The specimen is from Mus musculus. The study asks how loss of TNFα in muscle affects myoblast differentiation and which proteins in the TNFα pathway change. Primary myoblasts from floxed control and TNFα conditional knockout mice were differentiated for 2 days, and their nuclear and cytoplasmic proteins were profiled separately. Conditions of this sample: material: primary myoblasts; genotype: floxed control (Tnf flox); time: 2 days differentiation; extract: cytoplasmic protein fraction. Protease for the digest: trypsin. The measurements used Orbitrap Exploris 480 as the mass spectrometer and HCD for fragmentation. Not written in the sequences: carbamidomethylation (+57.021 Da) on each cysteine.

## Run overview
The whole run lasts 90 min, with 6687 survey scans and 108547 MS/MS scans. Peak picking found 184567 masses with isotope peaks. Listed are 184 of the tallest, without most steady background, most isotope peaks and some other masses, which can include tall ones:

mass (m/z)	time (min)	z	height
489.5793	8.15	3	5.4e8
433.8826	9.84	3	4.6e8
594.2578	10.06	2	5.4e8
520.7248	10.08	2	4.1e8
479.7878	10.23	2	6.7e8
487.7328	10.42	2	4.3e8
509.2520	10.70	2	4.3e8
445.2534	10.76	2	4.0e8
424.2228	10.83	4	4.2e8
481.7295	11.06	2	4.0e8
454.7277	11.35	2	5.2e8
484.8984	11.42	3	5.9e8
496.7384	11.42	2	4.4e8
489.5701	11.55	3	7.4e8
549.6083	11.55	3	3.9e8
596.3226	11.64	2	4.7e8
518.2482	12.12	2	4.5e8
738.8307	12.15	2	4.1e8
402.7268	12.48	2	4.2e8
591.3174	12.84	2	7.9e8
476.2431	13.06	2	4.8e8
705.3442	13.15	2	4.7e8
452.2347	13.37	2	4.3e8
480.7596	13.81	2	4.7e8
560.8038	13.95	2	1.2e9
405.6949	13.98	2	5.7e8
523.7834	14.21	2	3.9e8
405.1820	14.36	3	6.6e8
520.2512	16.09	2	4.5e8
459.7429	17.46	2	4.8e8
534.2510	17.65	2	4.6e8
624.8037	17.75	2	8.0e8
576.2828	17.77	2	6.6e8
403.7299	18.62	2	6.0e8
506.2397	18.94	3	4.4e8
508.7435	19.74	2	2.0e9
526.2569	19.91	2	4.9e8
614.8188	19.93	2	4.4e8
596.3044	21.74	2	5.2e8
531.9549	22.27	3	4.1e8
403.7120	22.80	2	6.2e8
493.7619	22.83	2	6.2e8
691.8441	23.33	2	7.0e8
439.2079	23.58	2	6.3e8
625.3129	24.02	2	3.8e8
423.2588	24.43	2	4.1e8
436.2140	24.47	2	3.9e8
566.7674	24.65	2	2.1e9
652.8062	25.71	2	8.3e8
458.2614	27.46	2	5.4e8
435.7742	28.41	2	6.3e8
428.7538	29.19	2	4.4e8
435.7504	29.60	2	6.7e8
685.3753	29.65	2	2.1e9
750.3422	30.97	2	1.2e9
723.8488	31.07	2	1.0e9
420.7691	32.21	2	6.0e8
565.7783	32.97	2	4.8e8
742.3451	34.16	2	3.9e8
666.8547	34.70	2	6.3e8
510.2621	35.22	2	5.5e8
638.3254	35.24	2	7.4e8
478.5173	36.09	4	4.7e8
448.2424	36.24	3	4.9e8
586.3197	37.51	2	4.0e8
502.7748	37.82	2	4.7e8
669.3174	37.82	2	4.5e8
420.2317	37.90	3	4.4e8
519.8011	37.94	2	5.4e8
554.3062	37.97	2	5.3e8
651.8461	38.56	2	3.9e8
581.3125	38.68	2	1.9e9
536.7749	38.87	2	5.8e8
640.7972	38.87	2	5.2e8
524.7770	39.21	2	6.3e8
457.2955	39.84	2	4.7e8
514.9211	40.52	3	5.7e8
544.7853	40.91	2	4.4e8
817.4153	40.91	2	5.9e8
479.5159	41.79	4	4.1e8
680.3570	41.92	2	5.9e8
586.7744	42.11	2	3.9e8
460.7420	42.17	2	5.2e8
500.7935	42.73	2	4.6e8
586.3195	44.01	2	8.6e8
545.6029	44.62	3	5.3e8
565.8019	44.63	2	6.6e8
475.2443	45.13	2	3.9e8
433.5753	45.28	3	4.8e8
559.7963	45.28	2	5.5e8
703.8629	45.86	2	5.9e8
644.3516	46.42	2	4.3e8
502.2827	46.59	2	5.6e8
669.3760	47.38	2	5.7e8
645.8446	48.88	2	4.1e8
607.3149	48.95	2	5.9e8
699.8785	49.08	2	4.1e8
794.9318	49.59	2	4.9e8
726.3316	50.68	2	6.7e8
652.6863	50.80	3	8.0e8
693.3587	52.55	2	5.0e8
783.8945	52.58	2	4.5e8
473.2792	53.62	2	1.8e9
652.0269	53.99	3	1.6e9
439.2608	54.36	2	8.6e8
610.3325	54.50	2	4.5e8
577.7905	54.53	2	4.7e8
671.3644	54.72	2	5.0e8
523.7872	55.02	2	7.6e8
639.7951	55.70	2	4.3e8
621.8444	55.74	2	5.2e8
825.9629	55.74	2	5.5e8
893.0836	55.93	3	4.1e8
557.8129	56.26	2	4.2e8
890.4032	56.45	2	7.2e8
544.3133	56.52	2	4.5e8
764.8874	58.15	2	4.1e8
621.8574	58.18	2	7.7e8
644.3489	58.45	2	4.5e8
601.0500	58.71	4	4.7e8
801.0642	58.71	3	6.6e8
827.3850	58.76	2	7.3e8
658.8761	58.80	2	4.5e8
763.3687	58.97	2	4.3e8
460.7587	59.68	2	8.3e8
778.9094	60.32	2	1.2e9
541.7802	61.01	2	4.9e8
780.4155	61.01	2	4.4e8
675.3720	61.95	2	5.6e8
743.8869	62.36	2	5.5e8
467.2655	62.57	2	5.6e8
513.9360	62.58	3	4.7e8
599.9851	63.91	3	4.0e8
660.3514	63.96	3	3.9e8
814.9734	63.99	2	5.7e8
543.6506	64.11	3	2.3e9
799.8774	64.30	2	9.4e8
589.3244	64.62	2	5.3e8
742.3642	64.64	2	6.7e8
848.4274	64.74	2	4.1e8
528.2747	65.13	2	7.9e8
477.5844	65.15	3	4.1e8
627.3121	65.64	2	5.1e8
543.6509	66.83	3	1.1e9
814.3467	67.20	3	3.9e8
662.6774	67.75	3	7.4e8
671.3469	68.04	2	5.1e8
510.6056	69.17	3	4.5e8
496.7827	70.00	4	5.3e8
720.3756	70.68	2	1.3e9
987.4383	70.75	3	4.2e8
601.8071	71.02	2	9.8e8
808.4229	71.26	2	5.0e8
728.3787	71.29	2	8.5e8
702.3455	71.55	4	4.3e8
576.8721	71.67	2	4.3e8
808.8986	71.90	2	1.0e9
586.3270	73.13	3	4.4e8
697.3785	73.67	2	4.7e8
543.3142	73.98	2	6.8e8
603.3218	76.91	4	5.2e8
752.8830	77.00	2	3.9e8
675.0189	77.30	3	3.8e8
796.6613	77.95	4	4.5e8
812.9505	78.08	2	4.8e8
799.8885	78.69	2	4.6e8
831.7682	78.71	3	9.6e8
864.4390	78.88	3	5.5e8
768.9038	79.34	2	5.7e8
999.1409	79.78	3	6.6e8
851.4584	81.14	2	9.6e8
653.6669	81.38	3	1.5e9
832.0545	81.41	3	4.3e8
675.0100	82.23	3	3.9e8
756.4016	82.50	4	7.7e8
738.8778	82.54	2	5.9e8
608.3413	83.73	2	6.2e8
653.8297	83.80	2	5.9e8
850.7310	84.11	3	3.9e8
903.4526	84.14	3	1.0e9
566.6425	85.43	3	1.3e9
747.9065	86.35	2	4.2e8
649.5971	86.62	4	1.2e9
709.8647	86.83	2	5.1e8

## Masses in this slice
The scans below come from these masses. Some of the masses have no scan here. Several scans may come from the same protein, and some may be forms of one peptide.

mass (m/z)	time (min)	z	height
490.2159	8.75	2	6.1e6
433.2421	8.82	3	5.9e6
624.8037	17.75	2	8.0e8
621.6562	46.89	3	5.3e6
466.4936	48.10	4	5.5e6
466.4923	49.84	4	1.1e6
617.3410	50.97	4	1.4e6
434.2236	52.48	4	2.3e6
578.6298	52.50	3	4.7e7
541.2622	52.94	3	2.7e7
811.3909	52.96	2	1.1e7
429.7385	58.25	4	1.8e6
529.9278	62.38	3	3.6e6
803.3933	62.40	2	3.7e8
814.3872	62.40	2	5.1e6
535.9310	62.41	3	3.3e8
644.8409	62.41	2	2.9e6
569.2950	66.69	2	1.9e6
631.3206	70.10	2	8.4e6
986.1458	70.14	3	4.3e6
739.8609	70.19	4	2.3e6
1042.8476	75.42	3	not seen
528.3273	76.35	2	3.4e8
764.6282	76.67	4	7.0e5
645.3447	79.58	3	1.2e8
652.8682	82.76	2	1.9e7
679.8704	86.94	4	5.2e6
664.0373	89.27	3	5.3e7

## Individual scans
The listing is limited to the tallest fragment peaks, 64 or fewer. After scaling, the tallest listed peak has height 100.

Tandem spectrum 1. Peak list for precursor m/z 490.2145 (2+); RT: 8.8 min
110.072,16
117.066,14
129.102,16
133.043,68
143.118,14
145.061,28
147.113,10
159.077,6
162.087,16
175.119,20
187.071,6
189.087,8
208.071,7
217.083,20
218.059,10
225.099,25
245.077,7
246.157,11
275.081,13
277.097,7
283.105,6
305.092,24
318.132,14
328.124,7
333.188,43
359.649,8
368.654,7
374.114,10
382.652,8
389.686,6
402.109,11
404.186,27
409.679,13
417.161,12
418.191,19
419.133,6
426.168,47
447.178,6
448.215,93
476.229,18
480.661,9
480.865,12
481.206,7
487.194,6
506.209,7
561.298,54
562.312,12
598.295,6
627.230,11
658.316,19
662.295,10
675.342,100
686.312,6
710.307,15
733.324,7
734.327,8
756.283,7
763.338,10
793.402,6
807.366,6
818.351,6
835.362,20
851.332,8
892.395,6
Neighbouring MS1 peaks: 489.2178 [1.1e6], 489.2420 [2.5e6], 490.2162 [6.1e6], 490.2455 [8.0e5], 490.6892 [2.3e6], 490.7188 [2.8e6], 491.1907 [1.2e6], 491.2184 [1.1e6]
Peptide: SGCNLDSAR (confidence 0.90)
Interpreted peaks:
  117.066 a2
  133.043 immonium C(cam)
  145.061 b2
  159.077 int(SA)
  175.119 y1
  218.059 int(GC)
  246.157 y2
  275.081 int(CN)
  277.097 a3
  305.092 b3
  333.188 y3
  402.109 b4-NH3
  409.679 y7-NH3++
  418.191 y7++
  419.133 b4
  448.215 y4
  561.298 y5
  658.316 y6-NH3
  675.342 y6
  818.351 y7-NH3
  892.395 y8

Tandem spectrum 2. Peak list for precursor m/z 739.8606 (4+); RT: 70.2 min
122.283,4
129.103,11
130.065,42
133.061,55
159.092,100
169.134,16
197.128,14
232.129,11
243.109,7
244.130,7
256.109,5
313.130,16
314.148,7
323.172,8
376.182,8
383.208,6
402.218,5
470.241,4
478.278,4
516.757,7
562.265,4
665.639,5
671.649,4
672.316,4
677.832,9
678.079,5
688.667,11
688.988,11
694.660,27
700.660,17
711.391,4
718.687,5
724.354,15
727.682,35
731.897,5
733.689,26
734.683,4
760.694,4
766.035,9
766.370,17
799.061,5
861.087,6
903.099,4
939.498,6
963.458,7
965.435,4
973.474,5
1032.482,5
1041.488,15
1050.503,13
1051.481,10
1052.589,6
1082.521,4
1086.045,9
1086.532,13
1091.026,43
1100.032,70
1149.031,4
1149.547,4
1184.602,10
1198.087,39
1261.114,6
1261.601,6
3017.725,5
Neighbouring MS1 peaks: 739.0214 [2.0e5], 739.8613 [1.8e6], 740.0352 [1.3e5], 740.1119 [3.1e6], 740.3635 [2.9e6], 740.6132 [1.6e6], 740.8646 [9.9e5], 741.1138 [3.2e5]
Peptide: LGVHALSCHGWVLGEHGDSSVPVWSGVN (confidence 0.90)
Interpreted peaks:
  133.061 y1
  159.092 immonium W
  169.134 int(VP-CO)
  197.128 int(VP)
  232.129 y2
  244.130 int(SGV)
  376.182 y4
  383.208 int(PVW)
  470.241 int(PVWS)
  478.278 b5
  516.757 b10++
  562.265 y5
  671.649 b19+++
  700.660 b20+++
  733.689 b21+++
  766.035 b22+++
  766.370 b22+++ M+1
  799.061 b23+++
  861.087 b24+++
  963.458 b18++
  1041.488 b20-H2O++
  1050.503 b20++
  1051.481 y20-NH3++
  1091.026 b21-H2O++
  1100.032 b21++
  1198.087 b23++

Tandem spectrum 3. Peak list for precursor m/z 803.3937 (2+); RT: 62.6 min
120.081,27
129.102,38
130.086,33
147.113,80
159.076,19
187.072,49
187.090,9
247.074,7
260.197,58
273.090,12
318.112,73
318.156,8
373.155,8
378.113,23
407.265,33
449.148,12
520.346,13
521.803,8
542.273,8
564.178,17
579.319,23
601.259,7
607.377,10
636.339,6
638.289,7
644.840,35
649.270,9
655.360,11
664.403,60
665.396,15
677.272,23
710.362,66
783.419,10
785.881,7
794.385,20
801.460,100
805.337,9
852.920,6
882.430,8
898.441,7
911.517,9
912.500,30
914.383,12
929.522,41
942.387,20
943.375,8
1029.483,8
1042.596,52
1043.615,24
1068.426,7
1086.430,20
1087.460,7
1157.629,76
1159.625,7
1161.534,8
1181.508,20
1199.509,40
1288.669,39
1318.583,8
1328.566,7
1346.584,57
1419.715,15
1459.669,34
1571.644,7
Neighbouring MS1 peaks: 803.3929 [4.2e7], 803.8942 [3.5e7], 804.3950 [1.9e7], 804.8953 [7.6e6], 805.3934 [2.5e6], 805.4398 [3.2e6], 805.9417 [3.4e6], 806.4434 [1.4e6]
Peptide: GEMMDLQHGSLFLK (confidence 0.99)
Interpreted peaks:
  120.081 immonium F
  129.102 y1-H2O
  130.086 y1-NH3
  147.113 y1
  159.076 a2
  187.072 b2
  247.074 int(MD)
  260.197 y2
  318.112 b3
  378.113 int(MMD)
  407.265 y3
  449.148 b4
  520.346 y4
  521.803 y9++
  564.178 b5
  579.319 y10++
  607.377 y5
  644.840 y11++
  649.270 a6
  664.403 y6
  677.272 b6
  710.362 y12++
  794.385 p-H2O++
  801.460 y7
  911.517 y8-H2O
  912.500 y8-NH3
  914.383 a8
  929.522 y8
  942.387 b8
  1042.596 y9
  1068.426 b10-H2O
  1086.430 b10
  1157.629 y10
  1181.508 b11-H2O
  1199.509 b11
  1288.669 y11
  1318.583 a12
  1328.566 b12-H2O
  1346.584 b12
  1419.715 y12
  1459.669 b13

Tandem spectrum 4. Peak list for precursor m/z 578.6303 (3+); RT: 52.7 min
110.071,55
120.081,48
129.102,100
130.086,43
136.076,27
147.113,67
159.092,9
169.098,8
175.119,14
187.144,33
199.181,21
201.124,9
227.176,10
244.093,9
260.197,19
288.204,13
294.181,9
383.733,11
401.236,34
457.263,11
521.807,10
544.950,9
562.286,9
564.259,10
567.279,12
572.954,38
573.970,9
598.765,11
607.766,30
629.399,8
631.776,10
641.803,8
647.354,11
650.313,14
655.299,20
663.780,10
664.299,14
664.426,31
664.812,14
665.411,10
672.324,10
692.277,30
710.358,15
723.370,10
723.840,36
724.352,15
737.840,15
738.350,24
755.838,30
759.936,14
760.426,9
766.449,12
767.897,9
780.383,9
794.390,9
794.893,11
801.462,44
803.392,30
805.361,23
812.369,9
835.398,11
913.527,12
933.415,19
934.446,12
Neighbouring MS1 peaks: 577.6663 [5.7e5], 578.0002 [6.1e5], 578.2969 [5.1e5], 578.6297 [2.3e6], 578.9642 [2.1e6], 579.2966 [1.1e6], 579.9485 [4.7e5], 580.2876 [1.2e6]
Relative to scan 3, the neutral mass is about 128.10 Da heavier. Recurring here: that scan's y1, y2, y7, y9++ and y12++. Moved by the same mass: scan 3's b5 to 692.277 (b6 here), b6 to 805.361 (b7 here).
Peptide: KGEMMDLQHGSLFLK (confidence 0.99)
Interpreted peaks:
  110.071 immonium H
  120.081 immonium F
  129.102 y1-H2O
  130.086 y1-NH3
  147.113 y1
  169.098 b2-NH3
  201.124 int(SL)
  260.197 y2
  401.236 y7++
  521.807 y9++
  564.259 b10++
  572.954 p-NH3+++
  598.765 b11-H2O++
  607.766 b11++
  655.299 b12-H2O++
  664.299 b12++
  692.277 b6
  710.358 y12++
  737.840 b13++
  794.390 b14++
  794.893 b14++ M+1
  801.462 y7
  803.392 y14++
  805.361 b7
  933.415 b8

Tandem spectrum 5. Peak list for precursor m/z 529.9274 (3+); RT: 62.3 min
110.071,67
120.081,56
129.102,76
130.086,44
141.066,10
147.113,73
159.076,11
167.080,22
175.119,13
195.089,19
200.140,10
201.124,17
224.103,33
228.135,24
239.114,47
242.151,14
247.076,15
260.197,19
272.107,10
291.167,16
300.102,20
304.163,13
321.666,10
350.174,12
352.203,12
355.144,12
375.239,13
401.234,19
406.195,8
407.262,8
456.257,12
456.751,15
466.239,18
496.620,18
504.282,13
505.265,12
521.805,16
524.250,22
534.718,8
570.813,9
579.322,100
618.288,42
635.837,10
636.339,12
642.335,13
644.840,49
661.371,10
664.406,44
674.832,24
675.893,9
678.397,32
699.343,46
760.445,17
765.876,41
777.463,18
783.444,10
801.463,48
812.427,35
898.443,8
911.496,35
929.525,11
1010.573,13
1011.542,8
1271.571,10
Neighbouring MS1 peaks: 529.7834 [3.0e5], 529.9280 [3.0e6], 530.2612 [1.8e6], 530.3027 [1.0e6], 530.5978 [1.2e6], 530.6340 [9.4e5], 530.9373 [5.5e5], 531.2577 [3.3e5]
Relative to scan 3, this peptide measures about 18.01 Da lighter. Recurring here: scan 3's y2, y3, y6, y7, y8, y9++, y10++ and y11++. Shifted by that mass: that scan's b3 to 300.102.
Peptide: GE(-h2o)MMDLQHGSLFLK (confidence 0.85)
Interpreted peaks:
  110.071 immonium H
  120.081 immonium F
  129.102 y1-H2O
  130.086 y1-NH3
  141.066 a2
  147.113 y1
  195.089 int(HG)
  201.124 int(SL)
  242.151 int(LQ)
  247.076 int(MD)
  260.197 y2
  272.107 a3
  300.102 b3
  401.234 y7++
  407.262 y3
  456.257 y8-H2O++
  456.751 y8-NH3++
  521.805 y9++
  524.250 p-NH3+++
  534.718 b10++
  570.813 y10-NH3++
  579.322 y10++
  635.837 y11-H2O++
  636.339 y11-H2O++ M+1
  644.840 y11++
  664.406 y6
  765.876 y13++
  783.444 y7-H2O
  801.463 y7
  929.525 y8

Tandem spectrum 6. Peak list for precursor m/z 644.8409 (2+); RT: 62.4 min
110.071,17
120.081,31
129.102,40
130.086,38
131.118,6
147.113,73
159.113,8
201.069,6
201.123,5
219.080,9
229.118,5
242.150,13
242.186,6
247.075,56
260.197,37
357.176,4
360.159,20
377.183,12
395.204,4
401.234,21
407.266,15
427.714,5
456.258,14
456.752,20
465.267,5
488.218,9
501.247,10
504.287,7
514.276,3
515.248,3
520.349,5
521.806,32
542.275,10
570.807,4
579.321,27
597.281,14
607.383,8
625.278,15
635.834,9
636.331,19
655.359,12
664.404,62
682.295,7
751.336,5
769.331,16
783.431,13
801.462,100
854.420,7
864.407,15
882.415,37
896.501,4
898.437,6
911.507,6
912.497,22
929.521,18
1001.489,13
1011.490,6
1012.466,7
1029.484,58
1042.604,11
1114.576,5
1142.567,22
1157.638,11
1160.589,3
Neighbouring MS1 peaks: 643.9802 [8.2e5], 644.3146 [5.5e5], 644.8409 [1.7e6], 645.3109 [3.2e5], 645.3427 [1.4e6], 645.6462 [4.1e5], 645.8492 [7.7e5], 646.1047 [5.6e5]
Compared with scan 3, this peptide measures about 317.11 Da lighter. The two peak together, so the shorter may have broken off the longer in the ion source. Recurring here: that scan's y5, y6, y7, y8, y9, y9++, y10 and y10++. Moved by the same mass: scan 3's b5 to 247.075 (b2 here), b6 to 360.159 (b3 here), b8 to 625.278 (b5 here), b10 to 769.331 (b7 here), b11 to 882.415 (b8 here).
Peptide: MDLQHGSLFLK (confidence 0.99)
Interpreted peaks:
  110.071 immonium H
  120.081 immonium F
  129.102 y1-H2O
  130.086 y1-NH3
  147.113 y1
  201.123 int(SL)
  219.080 a2
  229.118 int(DL)
  242.150 int(LQ)
  242.186 y2-H2O
  247.075 b2
  260.197 y2
  357.176 int(DLQ)
  360.159 b3
  395.204 int(HGSL)
  401.234 y7++
  407.266 y3
  456.258 y8-H2O++
  456.752 y8-NH3++
  465.267 y8++
  488.218 b4
  515.248 b9++
  520.349 y4
  521.806 y9++
  570.807 y10-NH3++
  579.321 y10++
  597.281 a5
  607.383 y5
  625.278 b5
  635.834 p-H2O++
  636.331 p-NH3++
  664.404 y6
  682.295 b6
  769.331 b7
  801.462 y7
  854.420 a8
  864.407 b8-H2O
  882.415 b8
  911.507 y8-H2O
  912.497 y8-NH3
  929.521 y8
  1001.489 a9
  1029.484 b9
  1042.604 y9
  1114.576 a10
  1142.567 b10
  1157.638 y10

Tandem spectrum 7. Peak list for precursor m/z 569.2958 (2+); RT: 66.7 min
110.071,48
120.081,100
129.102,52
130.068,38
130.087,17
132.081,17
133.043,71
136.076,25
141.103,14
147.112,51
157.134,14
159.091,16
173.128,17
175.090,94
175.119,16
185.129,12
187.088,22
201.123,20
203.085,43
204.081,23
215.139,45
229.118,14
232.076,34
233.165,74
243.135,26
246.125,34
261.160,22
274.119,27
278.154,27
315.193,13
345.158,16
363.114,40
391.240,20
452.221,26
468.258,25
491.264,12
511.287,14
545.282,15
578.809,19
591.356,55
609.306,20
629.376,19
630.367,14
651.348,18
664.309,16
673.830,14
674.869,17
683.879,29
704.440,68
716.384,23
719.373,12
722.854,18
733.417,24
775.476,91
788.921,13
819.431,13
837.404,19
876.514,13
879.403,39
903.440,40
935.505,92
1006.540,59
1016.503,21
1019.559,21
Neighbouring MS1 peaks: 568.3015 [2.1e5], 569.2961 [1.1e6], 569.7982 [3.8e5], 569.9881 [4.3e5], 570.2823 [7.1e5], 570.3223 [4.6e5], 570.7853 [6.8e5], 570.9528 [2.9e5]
Peptide: MACAISILMK (confidence 0.99)
Interpreted peaks:
  129.102 y1-H2O
  130.087 y1-NH3
  133.043 immonium C(cam)
  147.112 y1
  175.090 a2
  203.085 b2
  278.154 y2
  345.158 int(CAI)
  363.114 b3
  391.240 y3
  468.258 y8++
  591.356 y5
  704.440 y6
  775.476 y7
  935.505 y8
  1006.540 y9

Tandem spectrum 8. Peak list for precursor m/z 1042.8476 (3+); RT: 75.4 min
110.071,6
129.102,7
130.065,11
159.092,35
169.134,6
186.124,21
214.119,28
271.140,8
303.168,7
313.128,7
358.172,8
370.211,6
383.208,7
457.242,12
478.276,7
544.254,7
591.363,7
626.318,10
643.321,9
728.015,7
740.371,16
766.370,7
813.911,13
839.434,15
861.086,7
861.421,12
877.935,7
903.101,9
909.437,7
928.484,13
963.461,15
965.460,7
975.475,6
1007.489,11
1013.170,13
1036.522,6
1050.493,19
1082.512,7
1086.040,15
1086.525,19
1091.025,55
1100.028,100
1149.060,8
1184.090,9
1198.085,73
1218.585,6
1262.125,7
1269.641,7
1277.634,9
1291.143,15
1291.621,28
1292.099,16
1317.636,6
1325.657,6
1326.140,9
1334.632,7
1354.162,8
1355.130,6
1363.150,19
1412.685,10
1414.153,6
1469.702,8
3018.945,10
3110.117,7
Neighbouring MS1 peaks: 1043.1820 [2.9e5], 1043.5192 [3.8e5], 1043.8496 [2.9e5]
Relative to scan 2, the neutral mass is about 170.11 Da heavier. Shared peaks include scan 2's b5, b18++, b20++, b21++ and b23++. Shifted by that mass: that scan's y1 to 303.168 (y3 here).
Peptide: LGVHALSCHGWVLGEHGDSSVPVWSGVNVA (confidence 0.90)
Interpreted peaks:
  110.071 immonium H
  159.092 immonium W
  186.124 int(VN-CO)
  214.119 int(VN)
  271.140 int(GVN)
  303.168 y3
  358.172 int(SGVN)
  370.211 int(GVNV)
  383.208 int(PVW)
  478.276 b5
  591.363 b6
  928.484 y9
  963.461 b18++
  975.475 b9
  1050.493 b20++
  1091.025 b21-H2O++
  1100.028 b21++
  1198.085 b23++
  1218.585 b11
  1291.143 b24++
  1317.636 b12
  1325.657 b25-H2O++
  1334.632 b25++
  1354.162 b26-H2O++
  1363.150 b26++
  1412.685 b27++
  1469.702 b28++

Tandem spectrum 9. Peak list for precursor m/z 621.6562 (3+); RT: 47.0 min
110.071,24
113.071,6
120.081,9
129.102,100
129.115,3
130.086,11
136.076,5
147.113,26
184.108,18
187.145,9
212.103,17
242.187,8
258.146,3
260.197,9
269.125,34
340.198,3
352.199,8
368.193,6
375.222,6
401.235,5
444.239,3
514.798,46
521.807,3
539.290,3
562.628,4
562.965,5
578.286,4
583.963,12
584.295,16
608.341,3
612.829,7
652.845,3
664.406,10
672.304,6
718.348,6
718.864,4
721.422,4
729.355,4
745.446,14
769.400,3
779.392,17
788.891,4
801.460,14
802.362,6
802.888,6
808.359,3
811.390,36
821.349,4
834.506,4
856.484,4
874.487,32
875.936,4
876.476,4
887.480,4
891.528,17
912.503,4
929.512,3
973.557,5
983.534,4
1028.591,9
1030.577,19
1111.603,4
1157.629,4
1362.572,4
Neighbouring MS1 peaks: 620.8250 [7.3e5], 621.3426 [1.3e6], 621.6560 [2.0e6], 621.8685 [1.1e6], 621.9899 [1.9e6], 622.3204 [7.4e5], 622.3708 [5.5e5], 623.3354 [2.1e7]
Relative to scan 4, the neutral mass is about 129.08 Da heavier. The peaks in common include scan 4's y1, y2, y7, y7++ and y9++. Moved by the same mass, divided by the ion's charge: scan 4's b6 to 821.349 (b7 here), b11++ to 672.304 (b12++ here).
Peptide: LKGEMM(ox)DLQHGSLFLK (confidence 0.75) or LKGEM(ox)MDLQHGSLFLK (confidence 0.25)
The doubt is over which residue is modified.
Interpreted peaks under the best match:
  110.071 immonium H
  120.081 immonium F
  129.102 y1-H2O
  130.086 y1-NH3
  147.113 y1
  242.187 b2
  258.146 int(GSL)
  260.197 y2
  401.235 y7++
  521.807 y9++
  583.963 y15+++
  584.295 y15+++ M+1
  652.845 y11++
  664.406 y6
  672.304 b12++
  718.348 y12++
  779.392 y14-CH4SO++
  801.460 y7
  802.888 y14-NH3++
  811.390 y14++
  821.349 b7
  912.503 y8-NH3
  929.512 y8
  1157.629 y10

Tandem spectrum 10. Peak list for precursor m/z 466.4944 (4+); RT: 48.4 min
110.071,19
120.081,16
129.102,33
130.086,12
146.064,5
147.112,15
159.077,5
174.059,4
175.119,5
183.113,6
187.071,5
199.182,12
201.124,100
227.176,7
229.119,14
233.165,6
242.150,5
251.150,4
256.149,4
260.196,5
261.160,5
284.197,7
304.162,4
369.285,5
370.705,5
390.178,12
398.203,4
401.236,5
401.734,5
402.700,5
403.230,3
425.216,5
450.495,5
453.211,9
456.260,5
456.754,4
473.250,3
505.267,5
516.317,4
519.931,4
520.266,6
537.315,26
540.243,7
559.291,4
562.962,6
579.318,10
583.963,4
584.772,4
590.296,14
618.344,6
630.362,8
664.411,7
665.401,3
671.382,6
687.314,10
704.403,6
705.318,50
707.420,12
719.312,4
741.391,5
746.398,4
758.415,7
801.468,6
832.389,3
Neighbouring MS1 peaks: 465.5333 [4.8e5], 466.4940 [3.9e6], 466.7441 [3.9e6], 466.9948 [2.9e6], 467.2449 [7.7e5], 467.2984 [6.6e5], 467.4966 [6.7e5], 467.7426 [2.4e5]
Relative to scan 4, this peptide measures about 129.08 Da heavier. Shared peaks include scan 4's y1, y2, y7 and y7++.
Peptide: LKGEMM(ox)DLQHGSLFLK (confidence 0.80) or LKGEM(ox)MDLQHGSLFLK (confidence 0.10)
The doubt is over which residue is modified.
Interpreted peaks under the best match:
  110.071 immonium H
  120.081 immonium F
  129.102 y1-H2O
  130.086 y1-NH3
  147.112 y1
  260.196 y2
  401.236 y7++
  450.495 p-CH4SO++++
  456.260 y8-H2O++
  456.754 y8-NH3++
  559.291 b5
  579.318 y10++
  583.963 y15+++
  664.411 y6
  801.468 y7

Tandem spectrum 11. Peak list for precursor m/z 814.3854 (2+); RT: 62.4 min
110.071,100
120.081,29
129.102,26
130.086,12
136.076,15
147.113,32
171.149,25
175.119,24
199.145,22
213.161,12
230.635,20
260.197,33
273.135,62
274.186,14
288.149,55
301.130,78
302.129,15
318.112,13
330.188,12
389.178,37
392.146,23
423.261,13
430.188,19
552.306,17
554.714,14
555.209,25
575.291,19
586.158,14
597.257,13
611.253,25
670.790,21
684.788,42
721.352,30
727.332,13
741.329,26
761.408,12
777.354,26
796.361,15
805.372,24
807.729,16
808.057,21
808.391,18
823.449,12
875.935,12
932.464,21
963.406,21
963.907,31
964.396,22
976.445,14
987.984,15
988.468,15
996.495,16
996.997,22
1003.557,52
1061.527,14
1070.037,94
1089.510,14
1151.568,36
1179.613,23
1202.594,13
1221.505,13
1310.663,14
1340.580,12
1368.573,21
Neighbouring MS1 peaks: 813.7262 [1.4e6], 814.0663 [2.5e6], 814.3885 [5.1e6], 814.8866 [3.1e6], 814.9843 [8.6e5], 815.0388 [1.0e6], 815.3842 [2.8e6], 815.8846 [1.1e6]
Relative to scan 3, this peptide measures about 21.98 Da heavier. Recurring here: scan 3's b3, y1 and y2. Shifted by that mass: that scan's b5 to 586.158, b11 to 1221.505, b12 to 1368.573, y10 to 1179.613, y11 to 1310.663.
Peptide: GEMMDLQHGSLFLK, carrying a sodium ion in place of a proton (+21.982 Da) at an undetermined site (confidence 0.90)
Interpreted peaks:
  110.071 immonium H
  120.081 immonium F
  129.102 y1-H2O
  130.086 y1-NH3
  147.113 y1
  260.197 y2
  318.112 b3
  554.714 b10++
  586.158 b5
  611.253 b11++
  684.788 b12++
  721.352 y12++
  741.329 b13++
  777.354 y13-NH3++
  805.372 p-H2O++
  1179.613 y10
  1221.505 b11
  1310.663 y11
  1340.580 a12
  1368.573 b12

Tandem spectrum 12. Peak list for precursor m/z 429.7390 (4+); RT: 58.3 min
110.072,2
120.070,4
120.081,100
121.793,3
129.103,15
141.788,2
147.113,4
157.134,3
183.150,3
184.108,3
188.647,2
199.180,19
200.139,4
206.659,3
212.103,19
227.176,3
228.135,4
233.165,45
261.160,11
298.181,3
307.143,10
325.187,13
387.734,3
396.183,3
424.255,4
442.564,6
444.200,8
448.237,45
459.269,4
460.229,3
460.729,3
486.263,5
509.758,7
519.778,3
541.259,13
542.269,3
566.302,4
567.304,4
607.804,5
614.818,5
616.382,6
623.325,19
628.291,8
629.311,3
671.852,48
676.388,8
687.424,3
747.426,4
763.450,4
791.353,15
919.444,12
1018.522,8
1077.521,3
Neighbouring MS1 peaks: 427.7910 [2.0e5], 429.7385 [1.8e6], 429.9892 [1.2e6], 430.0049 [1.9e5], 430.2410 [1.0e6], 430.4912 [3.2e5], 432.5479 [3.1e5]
Peptide: FIIPNIVKYSPHCK (confidence 0.99)
Interpreted peaks:
  110.072 immonium H
  120.081 immonium F
  129.103 y1-H2O
  147.113 y1
  184.108 int(PN-CO)
  199.180 int(II-CO)
  200.139 int(NI-CO)
  212.103 int(PN)
  227.176 int(II)
  228.135 int(NI)
  233.165 a2
  261.160 b2
  307.143 y2
  325.187 int(IPN)
  396.183 y6++
  424.255 int(PNIV)
  444.200 y3
  448.237 y11+++
  460.229 y7++
  460.729 y7++ M+1
  509.758 y8++
  541.259 y4
  566.302 y9++
  614.818 y10-NH3++
  623.325 y10++
  628.291 y5
  671.852 y11++
  791.353 y6
  919.444 y7
  1018.522 y8

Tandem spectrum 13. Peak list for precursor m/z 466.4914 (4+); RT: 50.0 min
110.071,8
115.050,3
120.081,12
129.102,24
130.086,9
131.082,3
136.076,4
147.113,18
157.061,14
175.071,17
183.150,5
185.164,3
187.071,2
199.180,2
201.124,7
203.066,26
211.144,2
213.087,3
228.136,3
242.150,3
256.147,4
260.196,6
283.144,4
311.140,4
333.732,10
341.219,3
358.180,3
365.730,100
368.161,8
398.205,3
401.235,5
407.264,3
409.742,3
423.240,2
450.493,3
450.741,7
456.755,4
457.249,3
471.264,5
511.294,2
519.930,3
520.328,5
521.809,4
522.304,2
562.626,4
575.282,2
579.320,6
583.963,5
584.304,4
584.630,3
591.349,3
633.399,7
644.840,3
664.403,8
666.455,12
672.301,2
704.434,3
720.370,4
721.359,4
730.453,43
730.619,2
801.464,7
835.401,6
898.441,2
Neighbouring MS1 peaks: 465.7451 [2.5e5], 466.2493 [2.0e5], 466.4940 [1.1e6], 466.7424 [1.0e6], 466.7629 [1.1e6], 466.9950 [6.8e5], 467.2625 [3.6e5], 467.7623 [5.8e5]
Relative to scan 4, this peptide measures about 129.07 Da heavier. The peaks in common include that scan's y1, y2, y7, y7++ and y9++. Moved by the same mass, divided by the ion's charge: scan 4's b11++ to 672.301 (b12++ here).
Peptide: LKGEM(ox)MDLQHGSLFLK (confidence 0.85)
Interpreted peaks:
  110.071 immonium H
  120.081 immonium F
  129.102 y1-H2O
  130.086 y1-NH3
  147.113 y1
  260.196 y2
  401.235 y7++
  407.264 y3
  450.493 p-CH4SO++++
  450.741 p-CH4SO++++ M+1
  456.755 y8-NH3++
  521.809 y9++
  575.282 b5
  579.320 y10++
  583.963 y15+++
  644.840 y11++
  664.403 y6
  672.301 b12++
  801.464 y7

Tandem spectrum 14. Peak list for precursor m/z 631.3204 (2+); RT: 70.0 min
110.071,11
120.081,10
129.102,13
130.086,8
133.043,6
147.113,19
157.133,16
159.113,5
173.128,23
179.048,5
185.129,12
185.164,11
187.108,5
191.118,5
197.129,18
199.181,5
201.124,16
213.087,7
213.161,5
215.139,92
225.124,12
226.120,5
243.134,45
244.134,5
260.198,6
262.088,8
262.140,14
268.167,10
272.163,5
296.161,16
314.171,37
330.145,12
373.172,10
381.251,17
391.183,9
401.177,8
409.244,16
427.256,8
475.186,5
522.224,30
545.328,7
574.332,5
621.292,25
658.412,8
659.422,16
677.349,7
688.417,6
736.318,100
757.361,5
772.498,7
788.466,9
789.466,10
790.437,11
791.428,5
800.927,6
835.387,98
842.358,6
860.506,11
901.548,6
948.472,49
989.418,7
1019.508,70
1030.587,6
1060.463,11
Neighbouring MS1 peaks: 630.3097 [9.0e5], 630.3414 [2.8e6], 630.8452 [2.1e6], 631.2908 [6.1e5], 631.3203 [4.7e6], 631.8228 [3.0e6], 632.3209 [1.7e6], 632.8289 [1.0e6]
Peptide: ELALVDVMEDK (confidence 0.99)
Interpreted peaks:
  129.102 y1-H2O
  130.086 y1-NH3
  147.113 y1
  157.133 int(LA-CO)
  185.129 int(LA)
  185.164 int(LV-CO)
  213.161 int(LV)
  215.139 a2
  225.124 b2-H2O
  243.134 b2
  262.140 y2
  296.161 b3-H2O
  314.171 b3
  373.172 y3-H2O
  391.183 y3
  409.244 b4-H2O
  427.256 b4
  475.186 int(DVME)
  522.224 y4
  621.292 y5
  736.318 y6
  835.387 y7
  948.472 y8
  1019.508 y9

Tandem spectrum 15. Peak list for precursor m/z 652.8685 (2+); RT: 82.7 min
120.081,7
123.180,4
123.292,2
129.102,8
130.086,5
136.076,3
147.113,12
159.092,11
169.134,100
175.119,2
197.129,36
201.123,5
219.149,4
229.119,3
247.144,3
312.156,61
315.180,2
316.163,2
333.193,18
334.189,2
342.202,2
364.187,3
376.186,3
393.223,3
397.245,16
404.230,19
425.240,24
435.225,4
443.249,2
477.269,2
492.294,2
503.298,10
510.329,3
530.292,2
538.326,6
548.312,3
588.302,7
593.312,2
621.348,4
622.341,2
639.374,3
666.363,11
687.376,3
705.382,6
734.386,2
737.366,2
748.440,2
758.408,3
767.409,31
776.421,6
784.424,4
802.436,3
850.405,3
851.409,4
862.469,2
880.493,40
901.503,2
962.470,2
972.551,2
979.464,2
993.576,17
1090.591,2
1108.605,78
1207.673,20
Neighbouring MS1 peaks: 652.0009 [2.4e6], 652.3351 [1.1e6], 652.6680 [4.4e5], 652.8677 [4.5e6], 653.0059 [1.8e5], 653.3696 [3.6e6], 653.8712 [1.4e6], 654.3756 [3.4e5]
Peptide: PVDILTYVAWK (confidence 0.99)
Interpreted peaks:
  129.102 y1-H2O
  130.086 y1-NH3
  136.076 immonium Y
  147.113 y1
  159.092 immonium W
  169.134 a2
  197.129 b2
  201.123 int(DI-CO)
  229.119 int(DI)
  312.156 b3
  315.180 y2-H2O
  316.163 y2-NH3
  333.193 y2
  342.202 int(DIL)
  364.187 int(TYV)
  397.245 a4
  404.230 y3
  425.240 b4
  435.225 int(TYVA)
  443.249 int(DILT)
  477.269 int(LTYV)
  503.298 y4
  510.329 a5
  538.326 b5
  639.374 b6
  666.363 y5
  767.409 y6
  784.424 b7-H2O
  802.436 b7
  880.493 y7
  901.503 b8
  993.576 y8
  1090.591 y9-H2O
  1108.605 y9
  1207.673 y10

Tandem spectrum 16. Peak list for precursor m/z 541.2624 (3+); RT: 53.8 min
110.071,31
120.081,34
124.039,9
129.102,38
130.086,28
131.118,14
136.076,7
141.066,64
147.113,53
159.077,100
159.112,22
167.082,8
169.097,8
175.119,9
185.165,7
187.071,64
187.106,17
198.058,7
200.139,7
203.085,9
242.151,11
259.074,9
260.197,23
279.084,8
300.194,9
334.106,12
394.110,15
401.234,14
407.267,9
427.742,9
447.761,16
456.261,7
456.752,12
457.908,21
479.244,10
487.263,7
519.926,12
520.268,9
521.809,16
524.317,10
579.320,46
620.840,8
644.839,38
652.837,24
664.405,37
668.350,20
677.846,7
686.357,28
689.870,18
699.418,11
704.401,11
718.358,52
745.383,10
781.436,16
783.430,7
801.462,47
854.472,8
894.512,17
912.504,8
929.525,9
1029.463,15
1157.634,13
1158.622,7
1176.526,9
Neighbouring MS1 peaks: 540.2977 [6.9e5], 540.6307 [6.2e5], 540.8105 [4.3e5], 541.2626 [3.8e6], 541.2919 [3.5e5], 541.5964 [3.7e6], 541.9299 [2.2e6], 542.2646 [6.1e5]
Compared with scan 3, this peptide measures about 15.99 Da heavier. Shared peaks include that scan's y3, y6, y7, y8, y9++, y10, y10++ and y11++. Shifted by that mass, divided by the ion's charge: that scan's b3 to 334.106, y12++ to 718.358.
Peptide: GEM(ox)MDLQHGSLFLK (confidence 0.85) or GEMM(ox)DLQHGSLFLK (confidence 0.15)
The doubt is over which residue is modified.
Interpreted peaks under the best match:
  110.071 immonium H
  120.081 immonium F
  129.102 y1-H2O
  130.086 y1-NH3
  147.113 y1
  159.077 a2
  187.071 b2
  242.151 int(LQ)
  260.197 y2
  279.084 int(M(ox)M)
  334.106 b3
  394.110 int(M(ox)MD)
  401.234 y7++
  407.267 y3
  456.261 y8-H2O++
  456.752 y8-NH3++
  479.244 y12+++
  519.926 p-CH4SO+++
  521.809 y9++
  579.320 y10++
  644.839 y11++
  664.405 y6
  686.357 y12-CH4SO++
  718.358 y12++
  801.462 y7
  912.504 y8-NH3
  929.525 y8
  1157.634 y10

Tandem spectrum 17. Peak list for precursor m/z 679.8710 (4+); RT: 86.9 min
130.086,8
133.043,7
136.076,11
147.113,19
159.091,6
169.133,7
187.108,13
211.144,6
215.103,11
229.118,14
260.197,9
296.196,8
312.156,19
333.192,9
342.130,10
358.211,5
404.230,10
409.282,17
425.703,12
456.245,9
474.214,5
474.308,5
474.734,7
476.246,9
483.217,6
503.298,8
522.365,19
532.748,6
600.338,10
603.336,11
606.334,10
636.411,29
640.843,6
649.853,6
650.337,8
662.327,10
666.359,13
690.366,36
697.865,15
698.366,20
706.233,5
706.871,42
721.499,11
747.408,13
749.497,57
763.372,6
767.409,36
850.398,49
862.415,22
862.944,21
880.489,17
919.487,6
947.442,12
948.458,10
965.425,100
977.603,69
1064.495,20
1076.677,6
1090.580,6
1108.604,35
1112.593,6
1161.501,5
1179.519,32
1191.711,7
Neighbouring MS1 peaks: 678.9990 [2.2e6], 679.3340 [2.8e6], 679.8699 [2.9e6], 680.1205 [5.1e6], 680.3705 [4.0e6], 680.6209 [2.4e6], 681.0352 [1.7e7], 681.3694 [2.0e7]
Compared with scan 15, this peptide measures about 1411.73 Da heavier. Shared peaks include scan 15's y1, y2, y3, y4, y5, y6, y7 and y9.
Peptide: YSPHCKLLIVSNPVDILTYVAWK (confidence 0.99)
Interpreted peaks:
  130.086 y1-NH3
  133.043 immonium C(cam)
  136.076 immonium Y
  147.113 y1
  159.091 immonium W
  312.156 int(PVD)
  333.192 y2
  404.230 y3
  503.298 y4
  606.334 b10++
  640.843 b11-H2O++
  649.853 b11++
  666.359 y5
  697.865 b12-H2O++
  698.366 b12-H2O++ M+1
  706.871 b12++
  767.409 y6
  880.489 y7
  1108.604 y9
  1112.593 b9

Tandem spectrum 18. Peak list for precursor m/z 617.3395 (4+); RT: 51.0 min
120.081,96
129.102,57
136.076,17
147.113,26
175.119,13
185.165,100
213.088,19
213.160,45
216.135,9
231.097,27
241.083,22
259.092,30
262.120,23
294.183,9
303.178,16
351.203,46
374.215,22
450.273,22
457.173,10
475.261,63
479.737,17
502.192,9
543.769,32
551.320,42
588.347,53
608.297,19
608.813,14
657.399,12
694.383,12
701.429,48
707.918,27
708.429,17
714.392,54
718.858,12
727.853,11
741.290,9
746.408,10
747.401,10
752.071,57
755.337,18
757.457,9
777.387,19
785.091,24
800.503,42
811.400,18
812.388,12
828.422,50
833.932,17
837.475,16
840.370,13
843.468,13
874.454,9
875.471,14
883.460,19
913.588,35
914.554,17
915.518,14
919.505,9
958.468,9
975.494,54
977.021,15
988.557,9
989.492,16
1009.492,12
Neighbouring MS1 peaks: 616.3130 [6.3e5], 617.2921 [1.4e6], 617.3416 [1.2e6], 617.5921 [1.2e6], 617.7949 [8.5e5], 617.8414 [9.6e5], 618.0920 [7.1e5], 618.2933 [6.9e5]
Peptide: IVSSKDYCVTANSKLVIITAGAR (confidence 0.99)
Interpreted peaks:
  136.076 immonium Y
  175.119 y1
  185.165 a2
  213.160 b2
  216.135 int(SK)
  303.178 y3
  374.215 y4
  475.261 y5
  588.347 y6
  657.399 y13++
  701.429 y7
  707.918 y14++
  752.071 y21+++
  757.457 y15++
  777.387 b14++
  785.091 y22+++
  800.503 y8
  833.932 b15++
  837.475 y16++
  874.454 b16-H2O++
  883.460 b16++
  913.588 y9
Likely also present: EEFNYTVGFK [z=2] - y1 147.113, b2 259.092, y2 294.183, y3 351.203, y4 450.273, y5 551.320, y7 828.422, y8 975.494

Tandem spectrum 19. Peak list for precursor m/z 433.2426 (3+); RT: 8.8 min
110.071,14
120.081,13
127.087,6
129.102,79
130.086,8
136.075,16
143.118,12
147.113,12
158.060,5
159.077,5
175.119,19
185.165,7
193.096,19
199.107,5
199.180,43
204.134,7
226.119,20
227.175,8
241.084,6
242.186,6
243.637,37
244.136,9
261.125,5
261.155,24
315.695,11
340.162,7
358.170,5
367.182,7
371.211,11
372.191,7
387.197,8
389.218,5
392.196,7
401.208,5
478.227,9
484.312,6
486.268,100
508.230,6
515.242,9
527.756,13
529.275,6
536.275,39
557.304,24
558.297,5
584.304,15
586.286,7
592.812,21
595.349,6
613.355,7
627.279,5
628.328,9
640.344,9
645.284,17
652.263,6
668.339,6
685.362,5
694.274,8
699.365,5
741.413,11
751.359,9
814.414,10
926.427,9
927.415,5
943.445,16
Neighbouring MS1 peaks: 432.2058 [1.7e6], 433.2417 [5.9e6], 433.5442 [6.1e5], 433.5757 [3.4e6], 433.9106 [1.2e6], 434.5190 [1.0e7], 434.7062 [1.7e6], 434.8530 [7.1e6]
Peptide: LLKEEQAPQNK (confidence 0.99)
Interpreted peaks:
  129.102 y1-H2O
  130.086 y1-NH3
  147.113 y1
  199.180 a2
  226.119 int(PQ)
  227.175 b2
  242.186 int(LK)
  243.637 y4++
  261.155 y2
  340.162 int(PQN)
  371.211 b6++
  372.191 y3-NH3
  389.218 y3
  484.312 b4
  486.268 y4
  515.242 int(KEEQ)
  527.756 y9-NH3++
  536.275 y9++
  557.304 y5
  584.304 y10-NH3++
  592.812 y10++
  595.349 b5-H2O
  613.355 b5
  668.339 y6-NH3
  685.362 y6
  741.413 b6
  814.414 y7
  926.427 y8-NH3
  943.445 y8

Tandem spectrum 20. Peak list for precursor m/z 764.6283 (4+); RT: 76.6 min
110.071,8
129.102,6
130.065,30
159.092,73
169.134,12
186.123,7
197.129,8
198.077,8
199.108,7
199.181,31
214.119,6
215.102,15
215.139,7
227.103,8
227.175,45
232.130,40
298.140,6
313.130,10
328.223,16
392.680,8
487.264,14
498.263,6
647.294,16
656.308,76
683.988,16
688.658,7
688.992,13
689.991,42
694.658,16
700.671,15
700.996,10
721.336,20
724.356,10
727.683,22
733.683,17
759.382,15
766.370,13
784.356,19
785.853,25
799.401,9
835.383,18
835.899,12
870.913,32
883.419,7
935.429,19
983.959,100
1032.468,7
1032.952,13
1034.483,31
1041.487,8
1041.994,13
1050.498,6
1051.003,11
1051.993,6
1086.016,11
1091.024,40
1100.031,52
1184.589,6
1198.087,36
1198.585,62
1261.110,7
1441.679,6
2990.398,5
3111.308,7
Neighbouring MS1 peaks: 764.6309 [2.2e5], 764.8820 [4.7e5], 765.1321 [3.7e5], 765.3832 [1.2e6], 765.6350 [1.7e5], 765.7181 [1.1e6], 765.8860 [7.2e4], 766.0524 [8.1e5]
Against scan 8, this peptide measures about 71.04 Da lighter. Recurring here: that scan's b20++, b21++ and b23++. Shifted by that mass: that scan's y3 to 232.130 (y2 here).
Peptide: LGVHALSCHGWVLGEHGDSSVPVWSGVNV (confidence 0.60)
Interpreted peaks:
  110.071 immonium H
  159.092 immonium W
  214.119 y2-H2O
  215.102 y2-NH3
  232.130 y2
  700.671 b20+++
  733.683 b21+++
  1041.487 b20-H2O++
  1041.994 b20-H2O++ M+1
  1050.498 b20++
  1051.003 b20++ M+1
  1091.024 b21-H2O++
  1100.031 b21++
  1198.087 b23++
  1198.585 b23++ M+1

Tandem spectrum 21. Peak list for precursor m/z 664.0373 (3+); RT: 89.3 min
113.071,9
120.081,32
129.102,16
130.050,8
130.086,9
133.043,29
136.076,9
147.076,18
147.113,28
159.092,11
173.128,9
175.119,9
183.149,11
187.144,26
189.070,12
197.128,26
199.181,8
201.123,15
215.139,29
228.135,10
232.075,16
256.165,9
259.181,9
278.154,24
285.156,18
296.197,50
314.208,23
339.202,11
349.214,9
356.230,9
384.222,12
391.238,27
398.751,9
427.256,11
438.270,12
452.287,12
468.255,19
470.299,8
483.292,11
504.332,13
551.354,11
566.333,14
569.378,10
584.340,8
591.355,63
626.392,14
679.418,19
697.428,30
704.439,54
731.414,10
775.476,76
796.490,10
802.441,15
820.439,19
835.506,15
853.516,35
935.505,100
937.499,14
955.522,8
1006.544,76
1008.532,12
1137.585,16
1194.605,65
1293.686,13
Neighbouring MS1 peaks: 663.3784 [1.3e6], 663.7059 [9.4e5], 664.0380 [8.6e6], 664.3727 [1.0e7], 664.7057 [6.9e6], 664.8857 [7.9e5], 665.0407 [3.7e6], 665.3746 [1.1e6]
Compared with scan 7, this peptide measures about 852.51 Da heavier. Recurring here: scan 7's y2, y3, y5, y6, y7, y8, y8++ and y9.
Peptide: ITVVGVGAVGMACAISILMK (confidence 0.99)
Interpreted peaks:
  129.102 y1-H2O
  130.086 y1-NH3
  133.043 immonium C(cam)
  147.113 y1
  173.128 int(TV-CO)
  187.144 a2
  189.070 int(GM)
  197.128 b2-H2O
  201.123 int(TV)
  215.139 b2
  228.135 int(VGA)
  232.075 int(AC)
  256.165 int(VVG)
  278.154 y2
  285.156 int(GVGA)
  296.197 b3-H2O
  314.208 b3
  391.238 y3
  452.287 b5-H2O
  468.255 y8++
  470.299 b5
  551.354 b6-H2O
  591.355 y5
  626.392 b7
  679.418 b8-H2O
  697.428 b8
  704.439 y6
  775.476 y7
  796.490 b9
  835.506 b10-H2O
  853.516 b10
  935.505 y8
  1006.544 y9
  1137.585 y10
  1194.605 y11
  1293.686 y12

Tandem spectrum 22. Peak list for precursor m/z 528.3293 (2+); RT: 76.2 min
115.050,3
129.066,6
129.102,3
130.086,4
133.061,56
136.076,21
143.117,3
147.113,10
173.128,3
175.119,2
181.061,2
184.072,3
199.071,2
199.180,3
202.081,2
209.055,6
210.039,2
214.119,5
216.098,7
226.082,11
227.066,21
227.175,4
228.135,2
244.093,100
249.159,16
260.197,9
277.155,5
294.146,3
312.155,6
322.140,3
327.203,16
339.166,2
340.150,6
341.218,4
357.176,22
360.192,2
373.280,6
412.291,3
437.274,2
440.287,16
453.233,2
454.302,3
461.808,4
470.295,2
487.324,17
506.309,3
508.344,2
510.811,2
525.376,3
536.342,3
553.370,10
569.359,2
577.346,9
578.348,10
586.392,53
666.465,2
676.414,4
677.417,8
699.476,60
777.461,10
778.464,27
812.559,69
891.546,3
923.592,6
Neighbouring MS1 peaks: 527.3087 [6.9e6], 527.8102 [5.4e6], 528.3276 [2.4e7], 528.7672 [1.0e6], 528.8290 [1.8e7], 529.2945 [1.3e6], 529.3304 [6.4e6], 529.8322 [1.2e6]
Peptide: DQLIVNLLK (confidence 0.99)
Interpreted peaks:
  129.102 y1-H2O
  130.086 y1-NH3
  147.113 y1
  199.180 int(LI-CO)
  214.119 int(VN)
  216.098 a2
  226.082 b2-H2O
  227.066 b2-NH3
  227.175 int(LI)
  228.135 int(NL)
  244.093 b2
  260.197 y2
  327.203 int(IVN)
  339.166 b3-H2O
  340.150 b3-NH3
  341.218 int(NLL)
  357.176 b3
  373.280 y3
  440.287 int(LIVN)
  453.233 b4-NH3
  454.302 int(QLIV)
  470.295 y4-NH3
  487.324 y4
  569.359 y5-NH3
  586.392 y5
  699.476 y6
  812.559 y7
  923.592 y8-NH3
Likely also present: YLTVAAIFR [z=2] - y1 175.119, b2 277.155, y4 506.309, y5 577.346, y6 676.414, y7 777.461

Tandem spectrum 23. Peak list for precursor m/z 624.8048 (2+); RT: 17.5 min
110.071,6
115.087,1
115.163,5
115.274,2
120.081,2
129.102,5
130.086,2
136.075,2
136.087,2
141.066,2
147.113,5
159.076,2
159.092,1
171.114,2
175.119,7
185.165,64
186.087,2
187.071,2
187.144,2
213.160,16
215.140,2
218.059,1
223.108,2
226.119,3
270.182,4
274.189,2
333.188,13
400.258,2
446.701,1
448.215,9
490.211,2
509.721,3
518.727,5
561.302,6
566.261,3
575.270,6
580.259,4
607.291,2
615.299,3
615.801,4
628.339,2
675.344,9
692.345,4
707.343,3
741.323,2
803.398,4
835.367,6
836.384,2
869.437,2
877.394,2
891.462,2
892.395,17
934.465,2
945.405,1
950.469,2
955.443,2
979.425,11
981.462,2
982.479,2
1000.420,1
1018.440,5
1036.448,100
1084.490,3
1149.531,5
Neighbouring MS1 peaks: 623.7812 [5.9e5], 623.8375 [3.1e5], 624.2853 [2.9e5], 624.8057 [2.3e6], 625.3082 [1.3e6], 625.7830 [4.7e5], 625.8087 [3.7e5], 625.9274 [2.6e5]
Compared with scan 1, this peptide measures about 269.18 Da heavier. Shared peaks include scan 1's y1, y3, y4, y5, y6 and y8.
Peptide: VIGSGCNLDSAR (confidence 0.99)
Interpreted peaks:
  141.066 int(SA-H2O)
  159.076 int(SA)
  171.114 int(IG)
  175.119 y1
  185.165 a2
  213.160 b2
  218.059 int(GC)
  270.182 b3
  333.188 y3
  446.701 y8++
  448.215 y4
  509.721 y10-H2O++
  518.727 y10++
  561.302 y5
  566.261 y11-H2O++
  575.270 y11++
  615.801 p-H2O++
  675.344 y6
  835.367 y7
  892.395 y8
  979.425 y9
  1018.440 y10-H2O
  1036.448 y10
  1149.531 y11

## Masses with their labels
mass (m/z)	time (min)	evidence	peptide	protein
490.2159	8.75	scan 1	SGCNLDSAR	Ldha (or a close relative)
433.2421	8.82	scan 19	LLKEEQAPQNK	Ldha
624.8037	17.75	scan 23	VIGSGCNLDSAR	Ldha (or a close relative)
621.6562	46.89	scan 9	LKGEMM(ox)DLQHGSLFLK (site uncertain)	Ldha
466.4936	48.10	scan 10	LKGEMM(ox)DLQHGSLFLK (site uncertain)	Ldha
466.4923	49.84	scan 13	LKGEM(ox)MDLQHGSLFLK	Ldha
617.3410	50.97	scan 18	IVSSKDYCVTANSKLVIITAGAR	Ldha
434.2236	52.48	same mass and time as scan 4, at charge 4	KGEMMDLQHGSLFLK	Ldha
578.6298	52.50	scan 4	KGEMMDLQHGSLFLK	Ldha
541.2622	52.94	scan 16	GEM(ox)MDLQHGSLFLK (site uncertain)	Ldha
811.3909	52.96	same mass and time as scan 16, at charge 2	GEM(ox)MDLQHGSLFLK (site uncertain)	Ldha
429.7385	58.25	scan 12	FIIPNIVKYSPHCK	Ldha
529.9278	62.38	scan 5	GE(-h2o)MMDLQHGSLFLK	Ldha
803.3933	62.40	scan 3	GEMMDLQHGSLFLK	Ldha
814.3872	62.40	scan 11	GEMMDLQHGSLFLK with a sodium ion in place of a proton (+21.982 Da) (unlocalised)	Ldha
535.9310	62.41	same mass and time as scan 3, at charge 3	GEMMDLQHGSLFLK	Ldha
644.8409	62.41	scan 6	MDLQHGSLFLK	Ldha
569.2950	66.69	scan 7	MACAISILMK	Ldha
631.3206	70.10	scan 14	ELALVDVMEDK	Ldha
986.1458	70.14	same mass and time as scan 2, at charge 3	LGVHALSCHGWVLGEHGDSSVPVWSGVN	Ldha
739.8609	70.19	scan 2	LGVHALSCHGWVLGEHGDSSVPVWSGVN	Ldha
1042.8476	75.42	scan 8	LGVHALSCHGWVLGEHGDSSVPVWSGVNVA	Ldha
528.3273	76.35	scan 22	DQLIVNLLK	Ldha
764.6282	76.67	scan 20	LGVHALSCHGWVLGEHGDSSVPVWSGVNV (uncertain)	Ldha, if the peptide is right
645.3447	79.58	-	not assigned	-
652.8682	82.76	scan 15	PVDILTYVAWK	Ldha
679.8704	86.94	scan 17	YSPHCKLLIVSNPVDILTYVAWK	Ldha
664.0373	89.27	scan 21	ITVVGVGAVGMACAISILMK	Ldha

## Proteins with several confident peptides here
- Scans 1, 2, 3, 4, 5, 6, 7, 8, 9, 10, 11, 12, 13, 14, 15, 16, 17, 18, 19, 21, 22 and 23: 17 peptides of L-lactate dehydrogenase A chain (Ldha, P06151). These scans cover residues 6-42, 47-73, 77-99, 119-149, 158-169 and 178-207 of its 332 residues. 2 of the peptides could also come from a close relative. Scan 20 may belong here too.